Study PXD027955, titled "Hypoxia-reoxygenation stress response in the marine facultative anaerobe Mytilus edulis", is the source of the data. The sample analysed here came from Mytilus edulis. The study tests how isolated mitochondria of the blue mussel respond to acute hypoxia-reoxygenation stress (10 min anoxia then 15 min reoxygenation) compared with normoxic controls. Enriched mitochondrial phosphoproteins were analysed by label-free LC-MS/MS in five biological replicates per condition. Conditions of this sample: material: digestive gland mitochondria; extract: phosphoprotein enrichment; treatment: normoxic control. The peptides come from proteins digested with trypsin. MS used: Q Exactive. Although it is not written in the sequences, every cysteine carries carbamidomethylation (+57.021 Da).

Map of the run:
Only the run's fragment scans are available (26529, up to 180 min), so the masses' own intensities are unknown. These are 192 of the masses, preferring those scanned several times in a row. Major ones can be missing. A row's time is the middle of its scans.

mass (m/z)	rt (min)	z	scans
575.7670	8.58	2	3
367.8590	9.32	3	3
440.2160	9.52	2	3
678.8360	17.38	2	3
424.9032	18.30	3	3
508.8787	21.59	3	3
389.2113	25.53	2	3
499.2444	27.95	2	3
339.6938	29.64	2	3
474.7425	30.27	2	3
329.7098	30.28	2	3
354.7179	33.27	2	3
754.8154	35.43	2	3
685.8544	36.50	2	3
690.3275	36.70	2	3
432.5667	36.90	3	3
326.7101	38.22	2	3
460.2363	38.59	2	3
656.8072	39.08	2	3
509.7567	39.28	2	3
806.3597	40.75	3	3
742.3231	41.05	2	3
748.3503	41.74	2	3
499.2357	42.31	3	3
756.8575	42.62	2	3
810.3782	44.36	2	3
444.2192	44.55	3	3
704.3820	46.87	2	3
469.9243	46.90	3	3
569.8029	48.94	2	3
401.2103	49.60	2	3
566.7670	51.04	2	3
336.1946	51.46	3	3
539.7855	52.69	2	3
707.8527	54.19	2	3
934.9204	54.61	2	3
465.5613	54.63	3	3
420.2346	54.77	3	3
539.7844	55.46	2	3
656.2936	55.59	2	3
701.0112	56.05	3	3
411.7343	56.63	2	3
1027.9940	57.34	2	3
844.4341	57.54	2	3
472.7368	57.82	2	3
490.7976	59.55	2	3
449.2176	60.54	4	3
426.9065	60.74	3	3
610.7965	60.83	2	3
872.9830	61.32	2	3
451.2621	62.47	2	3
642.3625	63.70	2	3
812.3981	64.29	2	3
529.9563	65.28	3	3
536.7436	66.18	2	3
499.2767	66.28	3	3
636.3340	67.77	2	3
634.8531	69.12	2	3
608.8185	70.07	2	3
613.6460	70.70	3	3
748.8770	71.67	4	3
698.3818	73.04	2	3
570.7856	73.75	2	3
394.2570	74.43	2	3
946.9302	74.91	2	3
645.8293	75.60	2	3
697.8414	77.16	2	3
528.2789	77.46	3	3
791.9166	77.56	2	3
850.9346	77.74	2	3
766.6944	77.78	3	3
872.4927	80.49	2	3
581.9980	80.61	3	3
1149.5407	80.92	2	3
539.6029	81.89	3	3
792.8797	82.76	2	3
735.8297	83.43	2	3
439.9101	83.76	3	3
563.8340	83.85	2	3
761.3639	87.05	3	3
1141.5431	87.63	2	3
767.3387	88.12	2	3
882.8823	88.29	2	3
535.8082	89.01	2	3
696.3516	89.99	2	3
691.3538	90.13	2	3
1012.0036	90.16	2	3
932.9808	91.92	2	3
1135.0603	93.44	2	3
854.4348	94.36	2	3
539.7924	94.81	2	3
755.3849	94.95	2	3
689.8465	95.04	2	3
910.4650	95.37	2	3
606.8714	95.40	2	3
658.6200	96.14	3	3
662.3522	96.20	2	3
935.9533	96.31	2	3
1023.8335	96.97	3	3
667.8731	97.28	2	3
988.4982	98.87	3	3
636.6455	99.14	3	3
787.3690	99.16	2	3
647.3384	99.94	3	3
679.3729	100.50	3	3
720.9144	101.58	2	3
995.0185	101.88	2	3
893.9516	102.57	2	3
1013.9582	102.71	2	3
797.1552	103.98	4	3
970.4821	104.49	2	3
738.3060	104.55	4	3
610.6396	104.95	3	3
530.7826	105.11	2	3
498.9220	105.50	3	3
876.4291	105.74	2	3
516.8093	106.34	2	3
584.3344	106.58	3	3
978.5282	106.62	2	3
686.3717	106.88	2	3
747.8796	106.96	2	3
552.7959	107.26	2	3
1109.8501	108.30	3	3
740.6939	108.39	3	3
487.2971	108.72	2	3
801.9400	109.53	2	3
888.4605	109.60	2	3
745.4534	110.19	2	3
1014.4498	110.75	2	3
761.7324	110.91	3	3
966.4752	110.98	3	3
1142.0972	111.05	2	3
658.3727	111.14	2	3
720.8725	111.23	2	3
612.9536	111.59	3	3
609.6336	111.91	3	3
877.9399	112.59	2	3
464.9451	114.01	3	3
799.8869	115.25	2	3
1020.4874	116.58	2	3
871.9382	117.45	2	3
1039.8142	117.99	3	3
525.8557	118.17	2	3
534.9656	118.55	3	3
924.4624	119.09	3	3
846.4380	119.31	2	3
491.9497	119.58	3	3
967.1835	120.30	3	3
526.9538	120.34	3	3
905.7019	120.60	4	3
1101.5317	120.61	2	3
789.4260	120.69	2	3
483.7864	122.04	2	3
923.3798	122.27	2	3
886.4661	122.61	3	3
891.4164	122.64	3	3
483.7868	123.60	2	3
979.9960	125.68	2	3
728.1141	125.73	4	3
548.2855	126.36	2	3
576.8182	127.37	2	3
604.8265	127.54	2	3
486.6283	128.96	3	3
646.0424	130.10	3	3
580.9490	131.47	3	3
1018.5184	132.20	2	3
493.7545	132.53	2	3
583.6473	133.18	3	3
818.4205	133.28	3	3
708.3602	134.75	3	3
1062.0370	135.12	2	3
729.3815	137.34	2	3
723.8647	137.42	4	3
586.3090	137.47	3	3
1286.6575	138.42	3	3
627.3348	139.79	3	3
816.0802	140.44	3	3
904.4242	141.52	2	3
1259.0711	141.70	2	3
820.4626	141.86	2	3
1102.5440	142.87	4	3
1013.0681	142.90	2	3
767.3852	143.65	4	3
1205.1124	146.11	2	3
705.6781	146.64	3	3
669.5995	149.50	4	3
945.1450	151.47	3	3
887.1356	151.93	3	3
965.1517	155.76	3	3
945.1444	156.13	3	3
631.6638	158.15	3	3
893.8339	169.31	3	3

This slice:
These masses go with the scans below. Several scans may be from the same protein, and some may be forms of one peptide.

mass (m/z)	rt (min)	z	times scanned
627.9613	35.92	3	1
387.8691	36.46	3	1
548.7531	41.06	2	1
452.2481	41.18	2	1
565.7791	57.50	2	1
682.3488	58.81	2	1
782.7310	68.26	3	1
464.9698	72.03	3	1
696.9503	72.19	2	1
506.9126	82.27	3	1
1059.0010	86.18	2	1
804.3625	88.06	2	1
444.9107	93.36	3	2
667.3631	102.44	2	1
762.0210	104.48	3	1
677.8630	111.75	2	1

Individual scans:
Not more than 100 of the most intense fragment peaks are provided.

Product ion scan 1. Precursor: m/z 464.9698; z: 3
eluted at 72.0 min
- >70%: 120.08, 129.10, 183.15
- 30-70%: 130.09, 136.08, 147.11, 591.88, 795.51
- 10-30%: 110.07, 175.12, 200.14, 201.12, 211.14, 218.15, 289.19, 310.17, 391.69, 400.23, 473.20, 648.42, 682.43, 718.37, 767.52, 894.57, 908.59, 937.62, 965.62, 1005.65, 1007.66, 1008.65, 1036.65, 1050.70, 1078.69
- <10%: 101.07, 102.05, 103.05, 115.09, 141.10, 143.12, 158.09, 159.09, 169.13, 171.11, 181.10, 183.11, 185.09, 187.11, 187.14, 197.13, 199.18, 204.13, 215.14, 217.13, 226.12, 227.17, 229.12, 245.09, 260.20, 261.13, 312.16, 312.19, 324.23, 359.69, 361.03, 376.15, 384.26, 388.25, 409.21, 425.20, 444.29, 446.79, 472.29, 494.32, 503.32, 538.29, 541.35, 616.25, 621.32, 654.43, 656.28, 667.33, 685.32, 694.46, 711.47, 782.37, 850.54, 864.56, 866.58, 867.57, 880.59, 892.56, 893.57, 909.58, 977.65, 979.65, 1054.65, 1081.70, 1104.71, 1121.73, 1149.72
Ion assignments: [(147.11, "y1"), (218.15, "y2"), (289.19, "y3"), (388.25, "y4"), (711.47, "y7"), (867.57, "y8"), (1081.70, "y10"), (541.35, "y10 2+"), (591.88, "y11 2+"), (648.42, "y12 2+"), (211.14, "b2"), (312.19, "b3"), (682.43, "b6"), (892.56, "b8"), (446.79, "b8 2+"), (1005.65, "b9"), (503.32, "b9 2+"), (1104.71, "b10"), (129.10, "y1-H2O"), (130.09, "y1-NH3"), (200.14, "y2-H2O"), (201.12, "y2-NH3"), (850.54, "y8-NH3"), (494.32, "b9-H2O 2+"), (183.15, "a2"), (654.43, "a6"), (864.56, "a8"), (977.65, "a9"), (324.23, "internal PLI"), (472.29, "internal TTLR")]
Potential peptides:
1. PLTTLRPLIVAAK (confident, 99%)
Source protein: non-specific serine/threonine protein kinase (MEDL_66138, A0A8S3VER9)

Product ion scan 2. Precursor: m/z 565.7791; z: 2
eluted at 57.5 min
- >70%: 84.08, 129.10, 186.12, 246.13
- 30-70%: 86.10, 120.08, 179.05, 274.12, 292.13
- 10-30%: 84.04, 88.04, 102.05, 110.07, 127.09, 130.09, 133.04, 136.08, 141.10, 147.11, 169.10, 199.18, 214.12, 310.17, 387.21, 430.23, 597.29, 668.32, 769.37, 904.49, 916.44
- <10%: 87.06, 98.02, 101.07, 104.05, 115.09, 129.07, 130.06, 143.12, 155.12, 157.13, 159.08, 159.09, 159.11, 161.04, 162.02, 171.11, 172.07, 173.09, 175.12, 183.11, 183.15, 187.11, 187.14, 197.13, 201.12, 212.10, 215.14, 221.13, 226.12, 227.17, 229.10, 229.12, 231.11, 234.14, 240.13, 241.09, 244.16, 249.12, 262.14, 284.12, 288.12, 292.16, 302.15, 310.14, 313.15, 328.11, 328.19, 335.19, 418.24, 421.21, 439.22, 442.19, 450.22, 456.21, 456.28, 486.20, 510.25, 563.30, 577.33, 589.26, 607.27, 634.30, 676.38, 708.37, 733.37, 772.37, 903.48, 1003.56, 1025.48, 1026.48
Ion assignments: -
Potential peptides: no peptide assigned

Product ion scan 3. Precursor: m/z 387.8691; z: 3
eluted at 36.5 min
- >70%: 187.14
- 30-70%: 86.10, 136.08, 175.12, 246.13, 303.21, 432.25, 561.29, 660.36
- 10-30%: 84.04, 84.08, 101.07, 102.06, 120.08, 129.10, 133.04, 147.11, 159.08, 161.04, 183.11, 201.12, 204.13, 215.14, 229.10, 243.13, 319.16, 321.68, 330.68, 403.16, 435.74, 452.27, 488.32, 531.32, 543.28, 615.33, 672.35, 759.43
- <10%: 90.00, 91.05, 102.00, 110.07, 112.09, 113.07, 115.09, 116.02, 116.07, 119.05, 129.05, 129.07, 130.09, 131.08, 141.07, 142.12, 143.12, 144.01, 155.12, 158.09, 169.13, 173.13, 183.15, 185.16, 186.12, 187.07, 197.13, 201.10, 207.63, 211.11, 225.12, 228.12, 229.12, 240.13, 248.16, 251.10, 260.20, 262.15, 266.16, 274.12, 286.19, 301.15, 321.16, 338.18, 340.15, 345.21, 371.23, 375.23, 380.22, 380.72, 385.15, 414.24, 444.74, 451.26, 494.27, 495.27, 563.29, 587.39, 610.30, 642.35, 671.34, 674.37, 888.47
Ion assignments: [(175.12, "y1"), (303.21, "y2"), (432.25, "y3"), (531.32, "y4"), (266.16, "y4 2+"), (660.36, "y5"), (759.43, "y6"), (380.22, "y6 2+"), (888.47, "y7"), (444.74, "y7 2+"), (274.12, "b2"), (403.16, "b3"), (158.09, "y1-NH3"), (286.19, "y2-NH3"), (414.24, "y3-H2O"), (207.63, "y3-H2O 2+"), (642.35, "y5-H2O"), (321.68, "y5-H2O 2+"), (435.74, "y7-H2O 2+"), (385.15, "b3-H2O"), (133.04, "a1"), (246.13, "a2"), (84.04, "imm(E-H2O)"), (84.08, "imm(K-NH3)"), (86.10, "imm(L/I)"), (102.06, "imm(E)"), (112.09, "imm(R-NH3)")]
Potential peptides:
1. CLEVEVEKR (confident, 99%)
Source protein: non-specific serine/threonine protein kinase (MEDL_66138, A0A8S3VER9)

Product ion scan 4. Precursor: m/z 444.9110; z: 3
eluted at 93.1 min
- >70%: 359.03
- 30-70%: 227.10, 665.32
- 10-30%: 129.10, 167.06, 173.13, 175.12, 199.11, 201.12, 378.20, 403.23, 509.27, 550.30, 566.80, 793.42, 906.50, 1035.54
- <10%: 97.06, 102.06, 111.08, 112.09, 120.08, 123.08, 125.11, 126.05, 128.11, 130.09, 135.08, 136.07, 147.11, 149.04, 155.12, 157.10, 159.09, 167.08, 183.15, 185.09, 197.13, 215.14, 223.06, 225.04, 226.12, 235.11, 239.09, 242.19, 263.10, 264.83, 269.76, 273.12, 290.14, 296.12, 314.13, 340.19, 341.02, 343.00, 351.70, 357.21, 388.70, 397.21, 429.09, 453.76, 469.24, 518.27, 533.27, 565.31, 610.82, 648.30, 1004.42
Ion assignments: [(175.12, "y1"), (290.14, "y2"), (403.23, "y3"), (550.30, "y4"), (665.32, "y5"), (793.42, "y6"), (397.21, "y6 2+"), (906.50, "y7"), (453.76, "y7 2+"), (1035.54, "y8"), (518.27, "y8 2+"), (566.80, "y9 2+"), (378.20, "y9 3+"), (201.12, "b2"), (273.12, "y2-NH3"), (533.27, "y4-NH3"), (648.30, "y5-NH3"), (388.70, "y6-NH3 2+"), (509.27, "y8-H2O 2+"), (173.13, "a2"), (157.10, "internal SP-CO"), (167.08, "internal SP-H2O"), (185.09, "internal SP"), (199.11, "internal PE-CO"), (227.10, "internal PE"), (235.11, "internal DF-CO"), (242.19, "internal LK"), (263.10, "internal DF"), (296.12, "internal SPE-H2O"), (314.13, "internal SPE"), (340.19, "internal PEL"), (357.21, "internal LKD"), (102.06, "imm(E)"), (112.09, "imm(R-NH3)"), (120.08, "imm(F)")]
Potential peptides:
1. LSPELKDFLDR (confident, 99%)
Source protein: non-specific serine/threonine protein kinase (MEDL_66138, A0A8S3VER9)

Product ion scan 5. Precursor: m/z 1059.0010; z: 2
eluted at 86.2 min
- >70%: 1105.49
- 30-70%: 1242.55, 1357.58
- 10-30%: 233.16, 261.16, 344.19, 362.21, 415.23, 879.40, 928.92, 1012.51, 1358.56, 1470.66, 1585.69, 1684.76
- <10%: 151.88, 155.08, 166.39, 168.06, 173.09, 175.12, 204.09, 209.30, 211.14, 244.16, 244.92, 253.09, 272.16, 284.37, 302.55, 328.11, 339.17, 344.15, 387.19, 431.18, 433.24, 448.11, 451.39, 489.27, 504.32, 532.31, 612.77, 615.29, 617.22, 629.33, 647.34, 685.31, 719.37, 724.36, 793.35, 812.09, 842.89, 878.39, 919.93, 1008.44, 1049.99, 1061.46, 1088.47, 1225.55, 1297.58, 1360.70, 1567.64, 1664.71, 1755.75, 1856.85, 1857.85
Ion assignments: [(175.12, "y1"), (489.27, "y4"), (719.37, "y6"), (879.40, "y7"), (1008.44, "y8"), (1105.49, "y9"), (1242.55, "y10"), (1357.58, "y11"), (1470.66, "y12"), (1585.69, "y13"), (793.35, "y13 2+"), (1684.76, "y14"), (842.89, "y14 2+"), (878.39, "y15 2+"), (1856.85, "y16"), (928.92, "y16 2+"), (261.16, "b2"), (362.21, "b3"), (433.24, "b4"), (532.31, "b5"), (647.34, "b6"), (1012.51, "b9"), (1088.47, "y9-NH3"), (612.77, "y10-H2O 2+"), (344.19, "b3-H2O"), (415.23, "b4-H2O"), (629.33, "b6-H2O"), (233.16, "a2"), (504.32, "a5"), (1049.99, "precursor-H2O 2+"), (155.08, "internal TA-H2O"), (173.09, "internal TA"), (253.09, "internal DH"), (272.16, "internal TAV"), (387.19, "internal TAVD"), (617.22, "internal PECTE"), (1857.85, "y16 iso1")]
Potential peptides:
1. FITAVDIDHPECTENLSR (confident, 99%)
Source protein: Glutathione S-transferase kappa (MEDL_56366, A0A8S3UEG8)

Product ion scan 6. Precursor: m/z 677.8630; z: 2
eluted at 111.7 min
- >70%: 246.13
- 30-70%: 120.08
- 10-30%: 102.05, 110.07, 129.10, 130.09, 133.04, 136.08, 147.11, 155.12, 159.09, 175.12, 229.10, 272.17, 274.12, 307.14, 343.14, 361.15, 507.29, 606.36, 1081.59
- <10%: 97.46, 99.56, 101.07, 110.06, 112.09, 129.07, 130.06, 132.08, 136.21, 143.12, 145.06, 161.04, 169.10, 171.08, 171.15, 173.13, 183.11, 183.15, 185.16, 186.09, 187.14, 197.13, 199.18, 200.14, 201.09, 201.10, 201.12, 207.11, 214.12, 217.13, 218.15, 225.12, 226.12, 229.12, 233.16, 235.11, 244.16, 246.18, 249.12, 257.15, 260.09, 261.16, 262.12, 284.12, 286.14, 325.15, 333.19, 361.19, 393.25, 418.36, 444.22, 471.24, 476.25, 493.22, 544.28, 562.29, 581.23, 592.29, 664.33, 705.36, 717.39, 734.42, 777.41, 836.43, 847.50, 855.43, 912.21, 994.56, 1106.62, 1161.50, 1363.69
Ion assignments: [(147.11, "y1"), (246.18, "y2"), (393.25, "y3"), (507.29, "y4"), (606.36, "y5"), (734.42, "y6"), (847.50, "y7"), (994.56, "y8"), (1081.59, "y9"), (274.12, "b2"), (361.15, "b3"), (129.10, "y1-H2O"), (130.09, "y1-NH3"), (717.39, "y6-NH3"), (343.14, "b3-H2O"), (133.04, "a1"), (246.13, "a2"), (173.13, "internal LS-CO"), (183.11, "internal LS-H2O"), (201.12, "internal LS"), (207.11, "internal SF-CO"), (214.12, "internal VN"), (233.16, "internal FL-CO"), (235.11, "internal SF"), (261.16, "internal FL"), (262.12, "internal NF"), (361.19, "internal VNF"), (476.25, "internal SFLQ"), (101.07, "imm(Q)"), (120.08, "imm(F)")]
Potential peptides:
1. CLSFLQVNFVK (confident, 99%)
Source protein: OAS (MEDL_40235, A0A8S3T1I2)

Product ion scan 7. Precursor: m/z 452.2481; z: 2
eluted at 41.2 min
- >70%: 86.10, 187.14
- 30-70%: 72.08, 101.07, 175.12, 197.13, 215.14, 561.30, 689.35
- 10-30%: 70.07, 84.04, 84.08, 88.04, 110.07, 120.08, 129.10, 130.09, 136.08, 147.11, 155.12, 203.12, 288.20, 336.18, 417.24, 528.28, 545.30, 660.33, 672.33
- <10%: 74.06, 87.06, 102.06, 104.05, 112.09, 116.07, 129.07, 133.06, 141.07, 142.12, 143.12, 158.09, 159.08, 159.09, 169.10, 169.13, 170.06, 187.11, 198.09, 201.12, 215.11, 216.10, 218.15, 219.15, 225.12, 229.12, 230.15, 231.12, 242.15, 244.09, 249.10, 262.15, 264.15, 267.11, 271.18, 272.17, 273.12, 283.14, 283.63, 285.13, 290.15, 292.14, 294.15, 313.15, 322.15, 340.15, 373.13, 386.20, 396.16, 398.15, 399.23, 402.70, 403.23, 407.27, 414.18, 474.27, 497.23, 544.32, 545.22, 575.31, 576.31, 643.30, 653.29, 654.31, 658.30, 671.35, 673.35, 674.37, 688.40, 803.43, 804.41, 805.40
Ion assignments: [(175.12, "y1"), (290.15, "y2"), (403.23, "y3"), (474.27, "y4"), (561.30, "y5"), (689.35, "y6"), (215.14, "b2"), (158.09, "y1-NH3"), (273.12, "y2-NH3"), (386.20, "y3-NH3"), (671.35, "y6-H2O"), (672.33, "y6-NH3"), (336.18, "y6-H2O 2+"), (197.13, "b2-H2O"), (74.06, "a1"), (187.14, "a2"), (141.07, "internal SA-H2O"), (159.08, "internal SA"), (198.09, "internal QS-H2O"), (201.12, "internal LD-CO"), (216.10, "internal QS"), (229.12, "internal LD"), (242.15, "internal LQ"), (84.04, "imm(Q-NH3)"), (86.10, "imm(L/I)"), (88.04, "imm(D)"), (101.07, "imm(Q)"), (112.09, "imm(R-NH3)")]
Potential peptides:
1. TLQSALDR (confident, 99%)
Source protein: OAS (MEDL_40235, A0A8S3T1I2)

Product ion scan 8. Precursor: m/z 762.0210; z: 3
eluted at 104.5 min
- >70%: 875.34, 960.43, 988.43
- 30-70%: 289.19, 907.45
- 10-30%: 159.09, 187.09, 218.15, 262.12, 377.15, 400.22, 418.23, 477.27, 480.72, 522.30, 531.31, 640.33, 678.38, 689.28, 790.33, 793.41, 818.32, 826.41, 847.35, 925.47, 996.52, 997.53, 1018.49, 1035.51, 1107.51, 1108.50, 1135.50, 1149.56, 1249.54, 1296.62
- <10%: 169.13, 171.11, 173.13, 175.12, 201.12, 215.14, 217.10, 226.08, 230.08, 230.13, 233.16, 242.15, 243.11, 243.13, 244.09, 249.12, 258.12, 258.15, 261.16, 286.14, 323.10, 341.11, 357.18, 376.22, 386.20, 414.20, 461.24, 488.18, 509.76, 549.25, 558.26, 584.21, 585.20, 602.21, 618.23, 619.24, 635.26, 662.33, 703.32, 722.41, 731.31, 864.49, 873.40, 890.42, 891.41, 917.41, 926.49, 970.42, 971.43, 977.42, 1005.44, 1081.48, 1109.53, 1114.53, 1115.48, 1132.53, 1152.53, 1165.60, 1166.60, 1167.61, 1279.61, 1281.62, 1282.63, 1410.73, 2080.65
Ion assignments: [(218.15, "y2"), (289.19, "y3"), (418.23, "y4"), (531.31, "y5"), (678.38, "y6"), (793.41, "y7"), (907.45, "y8"), (1035.51, "y9"), (1149.56, "y10"), (1296.62, "y11"), (258.12, "b2"), (689.28, "b5"), (818.32, "b6"), (875.34, "b7"), (988.43, "b8"), (1135.50, "b9"), (1249.54, "b10"), (201.12, "y2-NH3"), (400.22, "y4-H2O"), (890.42, "y8-NH3"), (1018.49, "y9-NH3"), (1132.53, "y10-NH3"), (1279.61, "y11-NH3"), (1005.44, "y17-NH3 2+"), (970.42, "b8-H2O"), (230.13, "a2"), (790.33, "a6"), (847.35, "a7"), (960.43, "a8"), (1107.51, "a9"), (171.11, "internal GI"), (215.14, "internal LE-CO"), (230.08, "internal ND"), (233.16, "internal IF-CO"), (243.11, "internal NQ"), (243.13, "internal LE"), (261.16, "internal IF"), (262.12, "internal FN"), (377.15, "internal NDF"), (461.24, "internal FLEA"), (159.09, "imm(W)"), (971.43, "b8-H2O iso1")]
Potential peptides:
1. AWCRDEGIFNQNDFLEAAK (confident, 99%)
Source protein: Glutathione S-transferase kappa (MEDL_56366, A0A8S3UEG8)

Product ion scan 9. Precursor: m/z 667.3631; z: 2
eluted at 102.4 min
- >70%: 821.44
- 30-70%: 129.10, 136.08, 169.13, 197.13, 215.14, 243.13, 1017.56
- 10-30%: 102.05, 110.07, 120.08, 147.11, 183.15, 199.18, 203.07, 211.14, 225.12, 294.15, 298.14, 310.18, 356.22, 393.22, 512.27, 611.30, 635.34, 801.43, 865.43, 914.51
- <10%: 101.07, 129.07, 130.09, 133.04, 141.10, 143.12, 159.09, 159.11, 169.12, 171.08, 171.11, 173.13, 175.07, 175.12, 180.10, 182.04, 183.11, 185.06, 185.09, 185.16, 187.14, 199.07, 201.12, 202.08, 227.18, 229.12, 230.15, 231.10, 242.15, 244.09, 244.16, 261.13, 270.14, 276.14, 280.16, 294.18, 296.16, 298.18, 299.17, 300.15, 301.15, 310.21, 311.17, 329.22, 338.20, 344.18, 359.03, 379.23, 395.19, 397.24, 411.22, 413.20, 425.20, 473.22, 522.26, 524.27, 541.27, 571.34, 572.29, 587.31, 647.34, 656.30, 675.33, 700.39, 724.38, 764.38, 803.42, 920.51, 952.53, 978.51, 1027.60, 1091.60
Ion assignments: [(147.11, "y1"), (294.15, "y2"), (393.22, "y3"), (522.26, "y4"), (635.34, "y5"), (764.38, "y6"), (865.43, "y7"), (978.51, "y8"), (1091.60, "y9"), (243.13, "b2"), (356.22, "b3"), (129.10, "y1-H2O"), (130.09, "y1-NH3"), (230.15, "y2-CH4SO"), (276.14, "y2-H2O"), (571.34, "y5-CH4SO"), (700.39, "y6-CH4SO"), (801.43, "y7-CH4SO"), (914.51, "y8-CH4SO"), (1027.60, "y9-CH4SO"), (225.12, "b2-H2O"), (338.20, "b3-H2O"), (102.05, "a1"), (215.14, "a2"), (344.18, "internal ITE"), (473.22, "internal TEIE")]
Potential peptides:
1. ELLITEIEVM[+15.9949]K (probable, 90%)
Source protein: non-specific serine/threonine protein kinase (MEDL_66138, A0A8S3VER9)
Probable second peptide in the scan: DSLPVPLSVDYK (2+, m/z 666.86): b2 203.07, y2 310.18, b4 413.20, y3 425.20, b5 512.27, y4 524.27, y5 611.30, y6 724.38, y7 821.44, y8 920.51, y9 1017.56

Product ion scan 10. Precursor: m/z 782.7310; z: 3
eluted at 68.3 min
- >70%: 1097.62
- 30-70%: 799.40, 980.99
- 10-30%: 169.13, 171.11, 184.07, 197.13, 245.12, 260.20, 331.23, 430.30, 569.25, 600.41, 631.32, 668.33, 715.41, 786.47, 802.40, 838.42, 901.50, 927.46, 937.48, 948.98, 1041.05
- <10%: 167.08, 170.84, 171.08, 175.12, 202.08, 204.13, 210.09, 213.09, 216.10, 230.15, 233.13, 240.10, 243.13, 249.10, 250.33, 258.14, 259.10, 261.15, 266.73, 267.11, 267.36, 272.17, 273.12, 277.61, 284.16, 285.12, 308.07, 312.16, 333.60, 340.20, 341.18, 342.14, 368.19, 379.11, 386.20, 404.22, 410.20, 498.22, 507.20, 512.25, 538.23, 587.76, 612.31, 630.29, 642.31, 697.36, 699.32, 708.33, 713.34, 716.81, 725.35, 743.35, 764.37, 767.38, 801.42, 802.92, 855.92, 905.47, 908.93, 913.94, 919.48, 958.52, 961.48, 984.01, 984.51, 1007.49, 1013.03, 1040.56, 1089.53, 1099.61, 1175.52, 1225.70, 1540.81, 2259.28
Ion assignments: [(260.20, "y2"), (331.23, "y3"), (430.30, "y4"), (600.41, "y6"), (786.47, "y8"), (901.50, "y9"), (1097.62, "y11"), (1225.70, "y12"), (802.40, "y15 2+"), (937.48, "y18 2+"), (980.99, "y19 2+"), (171.11, "b2"), (258.14, "b3"), (386.20, "b5"), (368.19, "b5-H2O"), (512.25, "b7-H2O"), (725.35, "b9-H2O"), (230.15, "a3"), (184.07, "internal GSG-H2O"), (202.08, "internal GSG"), (216.10, "internal SGA"), (259.10, "internal SGN"), (273.12, "internal GSGA"), (312.16, "internal PVD"), (379.11, "internal CM[+15.9949]A"), (498.22, "internal PVDAD"), (507.20, "internal CM[+15.9949]AK"), (569.25, "internal PVDADA")]
Potential peptides:
1. LGSGASGNVCM[+15.9949]AKPVDADAVVAIK (confident, 99%)
Source protein: non-specific serine/threonine protein kinase (MEDL_66138, A0A8S3VER9)

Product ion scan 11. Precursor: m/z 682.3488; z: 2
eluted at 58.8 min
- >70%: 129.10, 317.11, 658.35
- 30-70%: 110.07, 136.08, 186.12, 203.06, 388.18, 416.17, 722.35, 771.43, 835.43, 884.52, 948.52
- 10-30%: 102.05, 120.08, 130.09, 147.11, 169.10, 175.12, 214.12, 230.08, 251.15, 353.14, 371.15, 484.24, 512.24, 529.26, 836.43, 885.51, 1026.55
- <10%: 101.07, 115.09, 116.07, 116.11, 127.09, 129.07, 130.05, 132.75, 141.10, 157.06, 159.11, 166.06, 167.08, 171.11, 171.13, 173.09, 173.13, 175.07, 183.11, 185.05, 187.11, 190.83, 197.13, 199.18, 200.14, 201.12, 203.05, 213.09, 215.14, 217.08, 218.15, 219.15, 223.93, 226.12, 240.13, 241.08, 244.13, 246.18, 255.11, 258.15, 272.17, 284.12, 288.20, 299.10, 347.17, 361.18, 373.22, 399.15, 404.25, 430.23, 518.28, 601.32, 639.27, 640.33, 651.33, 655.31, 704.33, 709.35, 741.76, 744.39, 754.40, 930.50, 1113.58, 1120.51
Ion assignments: [(147.11, "y1"), (246.18, "y2"), (404.25, "y4"), (518.28, "y5"), (722.35, "y7"), (835.43, "y8"), (948.52, "y9"), (203.06, "b2"), (317.11, "b3"), (416.17, "b4"), (529.26, "b5"), (129.10, "y1-H2O"), (130.09, "y1-NH3"), (658.35, "y7-CH4SO"), (704.33, "y7-H2O"), (771.43, "y8-CH4SO"), (884.52, "y9-CH4SO"), (930.50, "y9-H2O"), (185.05, "b2-H2O"), (299.10, "b3-H2O"), (399.15, "b4-NH3"), (512.24, "b5-NH3"), (175.07, "a2"), (388.18, "a4"), (240.13, "internal GTV-H2O"), (258.15, "internal GTV")]
Potential peptides:
1. SDNVLLGM[+15.9949]NGTVK (confident, 99%)
Source protein: non-specific serine/threonine protein kinase (MEDL_66138, A0A8S3VER9)

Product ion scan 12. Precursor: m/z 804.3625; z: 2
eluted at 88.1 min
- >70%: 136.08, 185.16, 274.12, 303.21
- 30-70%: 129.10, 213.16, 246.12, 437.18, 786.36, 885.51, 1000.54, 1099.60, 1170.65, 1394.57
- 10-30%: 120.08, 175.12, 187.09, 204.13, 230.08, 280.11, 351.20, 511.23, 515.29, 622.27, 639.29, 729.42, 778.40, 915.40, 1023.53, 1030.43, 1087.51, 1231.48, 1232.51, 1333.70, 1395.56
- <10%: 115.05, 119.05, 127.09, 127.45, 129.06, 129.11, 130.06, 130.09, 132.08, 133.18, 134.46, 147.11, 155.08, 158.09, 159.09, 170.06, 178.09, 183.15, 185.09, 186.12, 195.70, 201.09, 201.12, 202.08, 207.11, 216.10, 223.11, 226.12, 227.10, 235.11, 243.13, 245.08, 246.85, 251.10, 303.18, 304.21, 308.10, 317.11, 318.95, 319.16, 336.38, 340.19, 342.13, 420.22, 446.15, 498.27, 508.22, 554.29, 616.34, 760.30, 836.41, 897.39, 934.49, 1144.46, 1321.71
Ion assignments: [(147.11, "y1"), (204.13, "y2"), (351.20, "y3"), (511.23, "y4"), (639.29, "y5"), (786.36, "y6"), (915.40, "y7"), (1030.43, "y8"), (1144.46, "y9"), (1231.48, "y10"), (1394.57, "y11"), (213.16, "b2"), (129.10, "y1-H2O"), (130.09, "y1-NH3"), (186.12, "y2-H2O"), (622.27, "y5-NH3"), (897.39, "y7-H2O"), (185.16, "a2"), (317.11, "internal SND"), (120.08, "imm(F)"), (136.08, "imm(Y)")]
Potential peptides:
1. LVYSNDEFQCFGK isolated at M+1 (confident, 99%)
Source protein: ARHGAP5 (MEDL_21869, A0A8S3RMI4)

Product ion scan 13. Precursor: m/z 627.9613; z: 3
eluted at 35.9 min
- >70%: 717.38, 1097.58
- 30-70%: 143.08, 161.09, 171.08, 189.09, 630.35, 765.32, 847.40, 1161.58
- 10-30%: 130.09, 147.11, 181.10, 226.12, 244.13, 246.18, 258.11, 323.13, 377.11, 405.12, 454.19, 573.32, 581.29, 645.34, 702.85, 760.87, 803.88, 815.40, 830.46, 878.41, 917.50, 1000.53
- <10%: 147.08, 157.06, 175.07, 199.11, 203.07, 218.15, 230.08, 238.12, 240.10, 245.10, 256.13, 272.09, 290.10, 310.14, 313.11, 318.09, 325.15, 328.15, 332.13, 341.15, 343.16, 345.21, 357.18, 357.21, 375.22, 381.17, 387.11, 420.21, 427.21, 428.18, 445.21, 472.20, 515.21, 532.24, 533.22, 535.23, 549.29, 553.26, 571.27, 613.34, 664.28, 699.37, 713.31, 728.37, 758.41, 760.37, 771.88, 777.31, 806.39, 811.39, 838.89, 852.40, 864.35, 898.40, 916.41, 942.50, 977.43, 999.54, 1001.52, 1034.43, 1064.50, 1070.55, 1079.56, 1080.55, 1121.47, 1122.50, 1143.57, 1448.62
Ion assignments: [(147.11, "y1"), (246.18, "y2"), (375.22, "y3"), (573.32, "y5"), (630.35, "y6"), (717.38, "y7"), (830.46, "y8"), (917.50, "y9"), (1161.58, "y11"), (581.29, "y11 2+"), (645.34, "y12 2+"), (702.85, "y13 2+"), (760.37, "y14 2+"), (803.88, "y15 2+"), (847.40, "y16 2+"), (189.09, "b2"), (130.09, "y1-NH3"), (357.21, "y3-H2O"), (699.37, "y7-H2O"), (1000.53, "y10-CH4SO"), (1097.58, "y11-CH4SO"), (1143.57, "y11-H2O"), (549.29, "y11-CH4SO 2+"), (613.34, "y12-CH4SO 2+"), (728.37, "y14-CH4SO 2+"), (771.88, "y15-CH4SO 2+"), (815.40, "y16-CH4SO 2+"), (838.89, "y16-NH3 2+"), (171.08, "b2-H2O"), (258.11, "b3-H2O"), (161.09, "a2"), (147.08, "internal SS-CO"), (157.06, "internal SS-H2O"), (175.07, "internal SS"), (181.10, "internal PT-H2O"), (199.11, "internal PT"), (203.07, "internal SD"), (244.13, "internal DK"), (245.10, "internal PM[+15.9949]"), (272.09, "internal SSD-H2O"), (290.10, "internal SSD"), (310.14, "internal PTE-H2O"), (318.09, "internal SDD"), (328.15, "internal PTE"), (332.13, "internal PM[+15.9949]S"), (343.16, "internal SGPT"), (405.12, "internal SSDD"), (445.21, "internal PM[+15.9949]SI"), (532.24, "internal PM[+15.9949]SIS"), (760.87, "y14 2+ iso1")]
Potential peptides:
1. STSSDDKPM[+15.9949]SISGPTEVK (confident, 99%)
Source protein: non-specific serine/threonine protein kinase (MEDL_66138, A0A8S3VER9)
Probable second peptide in the scan: SPAGPSPTNTIGR (2+, m/z 627.83): b3 256.13, y7 758.41, y9 942.50, y11 1070.55

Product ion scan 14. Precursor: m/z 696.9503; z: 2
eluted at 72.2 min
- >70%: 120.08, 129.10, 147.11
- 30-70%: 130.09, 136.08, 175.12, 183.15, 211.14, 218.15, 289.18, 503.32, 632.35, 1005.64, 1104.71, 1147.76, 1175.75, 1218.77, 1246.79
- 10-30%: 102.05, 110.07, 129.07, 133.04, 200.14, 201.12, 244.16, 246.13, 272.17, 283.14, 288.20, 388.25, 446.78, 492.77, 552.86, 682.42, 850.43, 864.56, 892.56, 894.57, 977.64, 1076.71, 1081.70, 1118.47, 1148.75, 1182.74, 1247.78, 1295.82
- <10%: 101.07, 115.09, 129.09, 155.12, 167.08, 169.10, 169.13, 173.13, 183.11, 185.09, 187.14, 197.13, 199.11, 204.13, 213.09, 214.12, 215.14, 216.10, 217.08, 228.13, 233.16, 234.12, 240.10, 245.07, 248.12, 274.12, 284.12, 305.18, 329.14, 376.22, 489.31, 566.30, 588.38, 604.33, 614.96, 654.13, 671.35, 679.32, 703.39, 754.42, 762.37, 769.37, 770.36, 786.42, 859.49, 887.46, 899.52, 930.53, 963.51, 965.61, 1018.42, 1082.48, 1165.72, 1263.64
The same neutral mass as scan 1, at another charge and at about the same time. Shared peaks include that scan's b9, b9 2+, b10, y1, y2, y3, y4 and y10.
Ion assignments: [(147.11, "y1"), (218.15, "y2"), (289.18, "y3"), (388.25, "y4"), (1081.70, "y10"), (1182.74, "y11"), (1295.82, "y12"), (211.14, "b2"), (682.42, "b6"), (892.56, "b8"), (446.78, "b8 2+"), (1005.64, "b9"), (503.32, "b9 2+"), (1104.71, "b10"), (552.86, "b10 2+"), (1175.75, "b11"), (588.38, "b11 2+"), (1246.79, "b12"), (129.10, "y1-H2O"), (130.09, "y1-NH3"), (200.14, "y2-H2O"), (201.12, "y2-NH3"), (1165.72, "y11-NH3"), (183.15, "a2"), (864.56, "a8"), (1076.71, "a10"), (187.14, "internal LT-CO"), (197.13, "internal LT-H2O"), (215.14, "internal LT")]
Potential peptides:
1. PLTTLRPLIVAAK (confident, 99%)
Source protein: non-specific serine/threonine protein kinase (MEDL_66138, A0A8S3VER9)

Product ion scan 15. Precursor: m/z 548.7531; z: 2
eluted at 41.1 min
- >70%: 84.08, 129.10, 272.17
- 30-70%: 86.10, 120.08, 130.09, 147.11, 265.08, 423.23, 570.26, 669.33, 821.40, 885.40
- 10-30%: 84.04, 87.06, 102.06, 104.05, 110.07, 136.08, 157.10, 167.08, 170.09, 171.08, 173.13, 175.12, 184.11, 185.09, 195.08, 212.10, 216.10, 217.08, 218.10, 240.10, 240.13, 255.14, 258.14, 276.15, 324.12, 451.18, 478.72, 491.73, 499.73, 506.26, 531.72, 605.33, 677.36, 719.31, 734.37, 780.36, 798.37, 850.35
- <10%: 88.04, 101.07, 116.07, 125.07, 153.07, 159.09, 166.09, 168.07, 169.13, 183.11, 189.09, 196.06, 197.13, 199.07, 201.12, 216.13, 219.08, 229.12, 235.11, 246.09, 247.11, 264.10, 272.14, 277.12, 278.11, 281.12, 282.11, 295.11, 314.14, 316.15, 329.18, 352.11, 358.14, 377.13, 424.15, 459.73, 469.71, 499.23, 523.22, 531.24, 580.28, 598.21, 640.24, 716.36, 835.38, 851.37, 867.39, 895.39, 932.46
Ion assignments: [(147.11, "y1"), (276.15, "y2"), (423.23, "y3"), (570.26, "y4"), (669.33, "y5"), (798.37, "y6"), (885.40, "y7"), (491.73, "y8 2+"), (212.10, "b2"), (129.10, "y1-H2O"), (130.09, "y1-NH3"), (258.14, "y2-H2O"), (506.26, "y4-CH4SO"), (277.12, "y4-NH3 2+"), (605.33, "y5-CH4SO"), (734.37, "y6-CH4SO"), (780.36, "y6-H2O"), (821.40, "y7-CH4SO"), (867.39, "y7-H2O"), (459.73, "y8-CH4SO 2+"), (195.08, "b2-NH3"), (281.12, "b3-H2O"), (282.11, "b3-NH3"), (87.06, "a1"), (184.11, "a2"), (314.14, "internal PSE"), (316.15, "internal SEV"), (424.15, "internal M[+15.9949]FE"), (523.22, "internal EVM[+15.9949]F"), (84.04, "imm(E-H2O)"), (84.08, "imm(K-NH3)"), (102.06, "imm(E)"), (104.05, "imm(M)"), (120.08, "imm(F)")]
Potential peptides:
1. NPSEVM[+15.9949]FEK (confident, 99%)
Source protein: Glutathione S-transferase kappa (MEDL_56366, A0A8S3UEG8)

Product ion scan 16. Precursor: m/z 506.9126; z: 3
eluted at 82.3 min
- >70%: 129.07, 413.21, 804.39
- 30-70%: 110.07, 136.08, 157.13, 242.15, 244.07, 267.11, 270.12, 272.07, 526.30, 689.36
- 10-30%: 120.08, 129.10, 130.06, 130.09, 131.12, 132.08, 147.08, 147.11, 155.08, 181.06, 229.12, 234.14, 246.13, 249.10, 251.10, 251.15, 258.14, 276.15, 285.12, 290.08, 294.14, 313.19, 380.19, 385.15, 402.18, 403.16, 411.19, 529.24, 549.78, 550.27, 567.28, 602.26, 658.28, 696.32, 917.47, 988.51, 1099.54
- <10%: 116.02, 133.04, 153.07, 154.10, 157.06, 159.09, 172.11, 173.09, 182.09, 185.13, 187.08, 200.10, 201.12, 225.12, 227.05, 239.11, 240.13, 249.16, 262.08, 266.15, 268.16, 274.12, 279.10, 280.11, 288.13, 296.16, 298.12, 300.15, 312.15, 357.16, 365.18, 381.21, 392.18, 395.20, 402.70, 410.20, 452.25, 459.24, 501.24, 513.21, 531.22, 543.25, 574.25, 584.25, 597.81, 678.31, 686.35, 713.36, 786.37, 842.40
Ion assignments: [(147.11, "y1"), (276.15, "y2"), (413.21, "y3"), (526.30, "y4"), (689.36, "y5"), (804.39, "y6"), (402.70, "y6 2+"), (917.47, "y7"), (459.24, "y7 2+"), (988.51, "y8"), (290.08, "b2"), (403.16, "b3"), (531.22, "b4"), (602.26, "b5"), (129.10, "y1-H2O"), (130.09, "y1-NH3"), (258.14, "y2-H2O"), (395.20, "y3-H2O"), (786.37, "y6-H2O"), (1099.54, "y9-NH3"), (549.78, "y9-H2O 2+"), (550.27, "y9-NH3 2+"), (272.07, "b2-H2O"), (385.15, "b3-H2O"), (513.21, "b4-H2O"), (584.25, "b5-H2O"), (262.08, "a2"), (157.13, "internal AL-CO"), (172.11, "internal QA-CO"), (185.13, "internal AL"), (200.10, "internal QA"), (201.12, "internal LD-CO"), (229.12, "internal LD"), (239.11, "internal HE-CO"), (242.15, "internal LQ"), (246.13, "internal CL-CO"), (249.10, "internal HE-H2O"), (251.10, "internal DY-CO"), (251.15, "internal LH"), (267.11, "internal HE"), (274.12, "internal CL"), (279.10, "internal DY"), (300.15, "internal ALD"), (313.19, "internal LQA"), (380.19, "internal LHE"), (392.18, "internal LDY"), (402.18, "internal CLQ"), (529.24, "internal DYLH"), (543.25, "internal YLHE"), (110.07, "imm(H)"), (133.04, "imm(C(cam))"), (136.08, "imm(Y)")]
Potential peptides:
1. ECLQALDYLHEK (confident, 99%)
Source protein: non-specific serine/threonine protein kinase (MEDL_66138, A0A8S3VER9)

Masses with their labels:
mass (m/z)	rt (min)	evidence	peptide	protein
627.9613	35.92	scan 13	STSSDDKPM[+15.9949]SISGPTEVK	non-specific serine/threonine protein kinase (A0A8S3VER9)
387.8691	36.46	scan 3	CLEVEVEKR	non-specific serine/threonine protein kinase (A0A8S3VER9)
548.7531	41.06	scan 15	NPSEVM[+15.9949]FEK	Glutathione S-transferase kappa (A0A8S3UEG8)
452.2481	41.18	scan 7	TLQSALDR	OAS (A0A8S3T1I2)
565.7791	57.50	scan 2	unknown	-
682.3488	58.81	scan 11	SDNVLLGM[+15.9949]NGTVK	non-specific serine/threonine protein kinase (A0A8S3VER9)
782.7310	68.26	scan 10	LGSGASGNVCM[+15.9949]AKPVDADAVVAIK	non-specific serine/threonine protein kinase (A0A8S3VER9)
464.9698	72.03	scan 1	PLTTLRPLIVAAK	non-specific serine/threonine protein kinase (A0A8S3VER9)
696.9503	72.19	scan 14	PLTTLRPLIVAAK	non-specific serine/threonine protein kinase (A0A8S3VER9)
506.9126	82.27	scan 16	ECLQALDYLHEK	non-specific serine/threonine protein kinase (A0A8S3VER9)
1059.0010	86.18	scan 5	FITAVDIDHPECTENLSR	Glutathione S-transferase kappa (A0A8S3UEG8)
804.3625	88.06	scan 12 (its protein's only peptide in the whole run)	LVYSNDEFQCFGK isolated at M+1	ARHGAP5 (A0A8S3RMI4) (rests on one peptide)
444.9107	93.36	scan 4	LSPELKDFLDR	non-specific serine/threonine protein kinase (A0A8S3VER9)
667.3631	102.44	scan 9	ELLITEIEVM[+15.9949]K	non-specific serine/threonine protein kinase (A0A8S3VER9)
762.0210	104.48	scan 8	AWCRDEGIFNQNDFLEAAK	Glutathione S-transferase kappa (A0A8S3UEG8)
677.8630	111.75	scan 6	CLSFLQVNFVK	OAS (A0A8S3T1I2)

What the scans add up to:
- Scans 1, 3, 4, 9, 10, 11, 13, 14 and 16: 8 peptides of non-specific serine/threonine protein kinase (MEDL_66138, A0A8S3VER9). These scans cover residues 23-40, 227-250, 261-271, 325-336, 345-357, 443-462 and 479-491 of its 496 residues.
- Scans 5, 8 and 15: 3 peptides of Glutathione S-transferase kappa (MEDL_56366, A0A8S3UEG8). These scans cover residues 95-103, 111-128 and 134-152 of its 235 residues.
- Scans 6 and 7: 2 peptides of OAS (MEDL_40235, A0A8S3T1I2). These scans cover residues 131-138 and 204-214 of its 348 residues.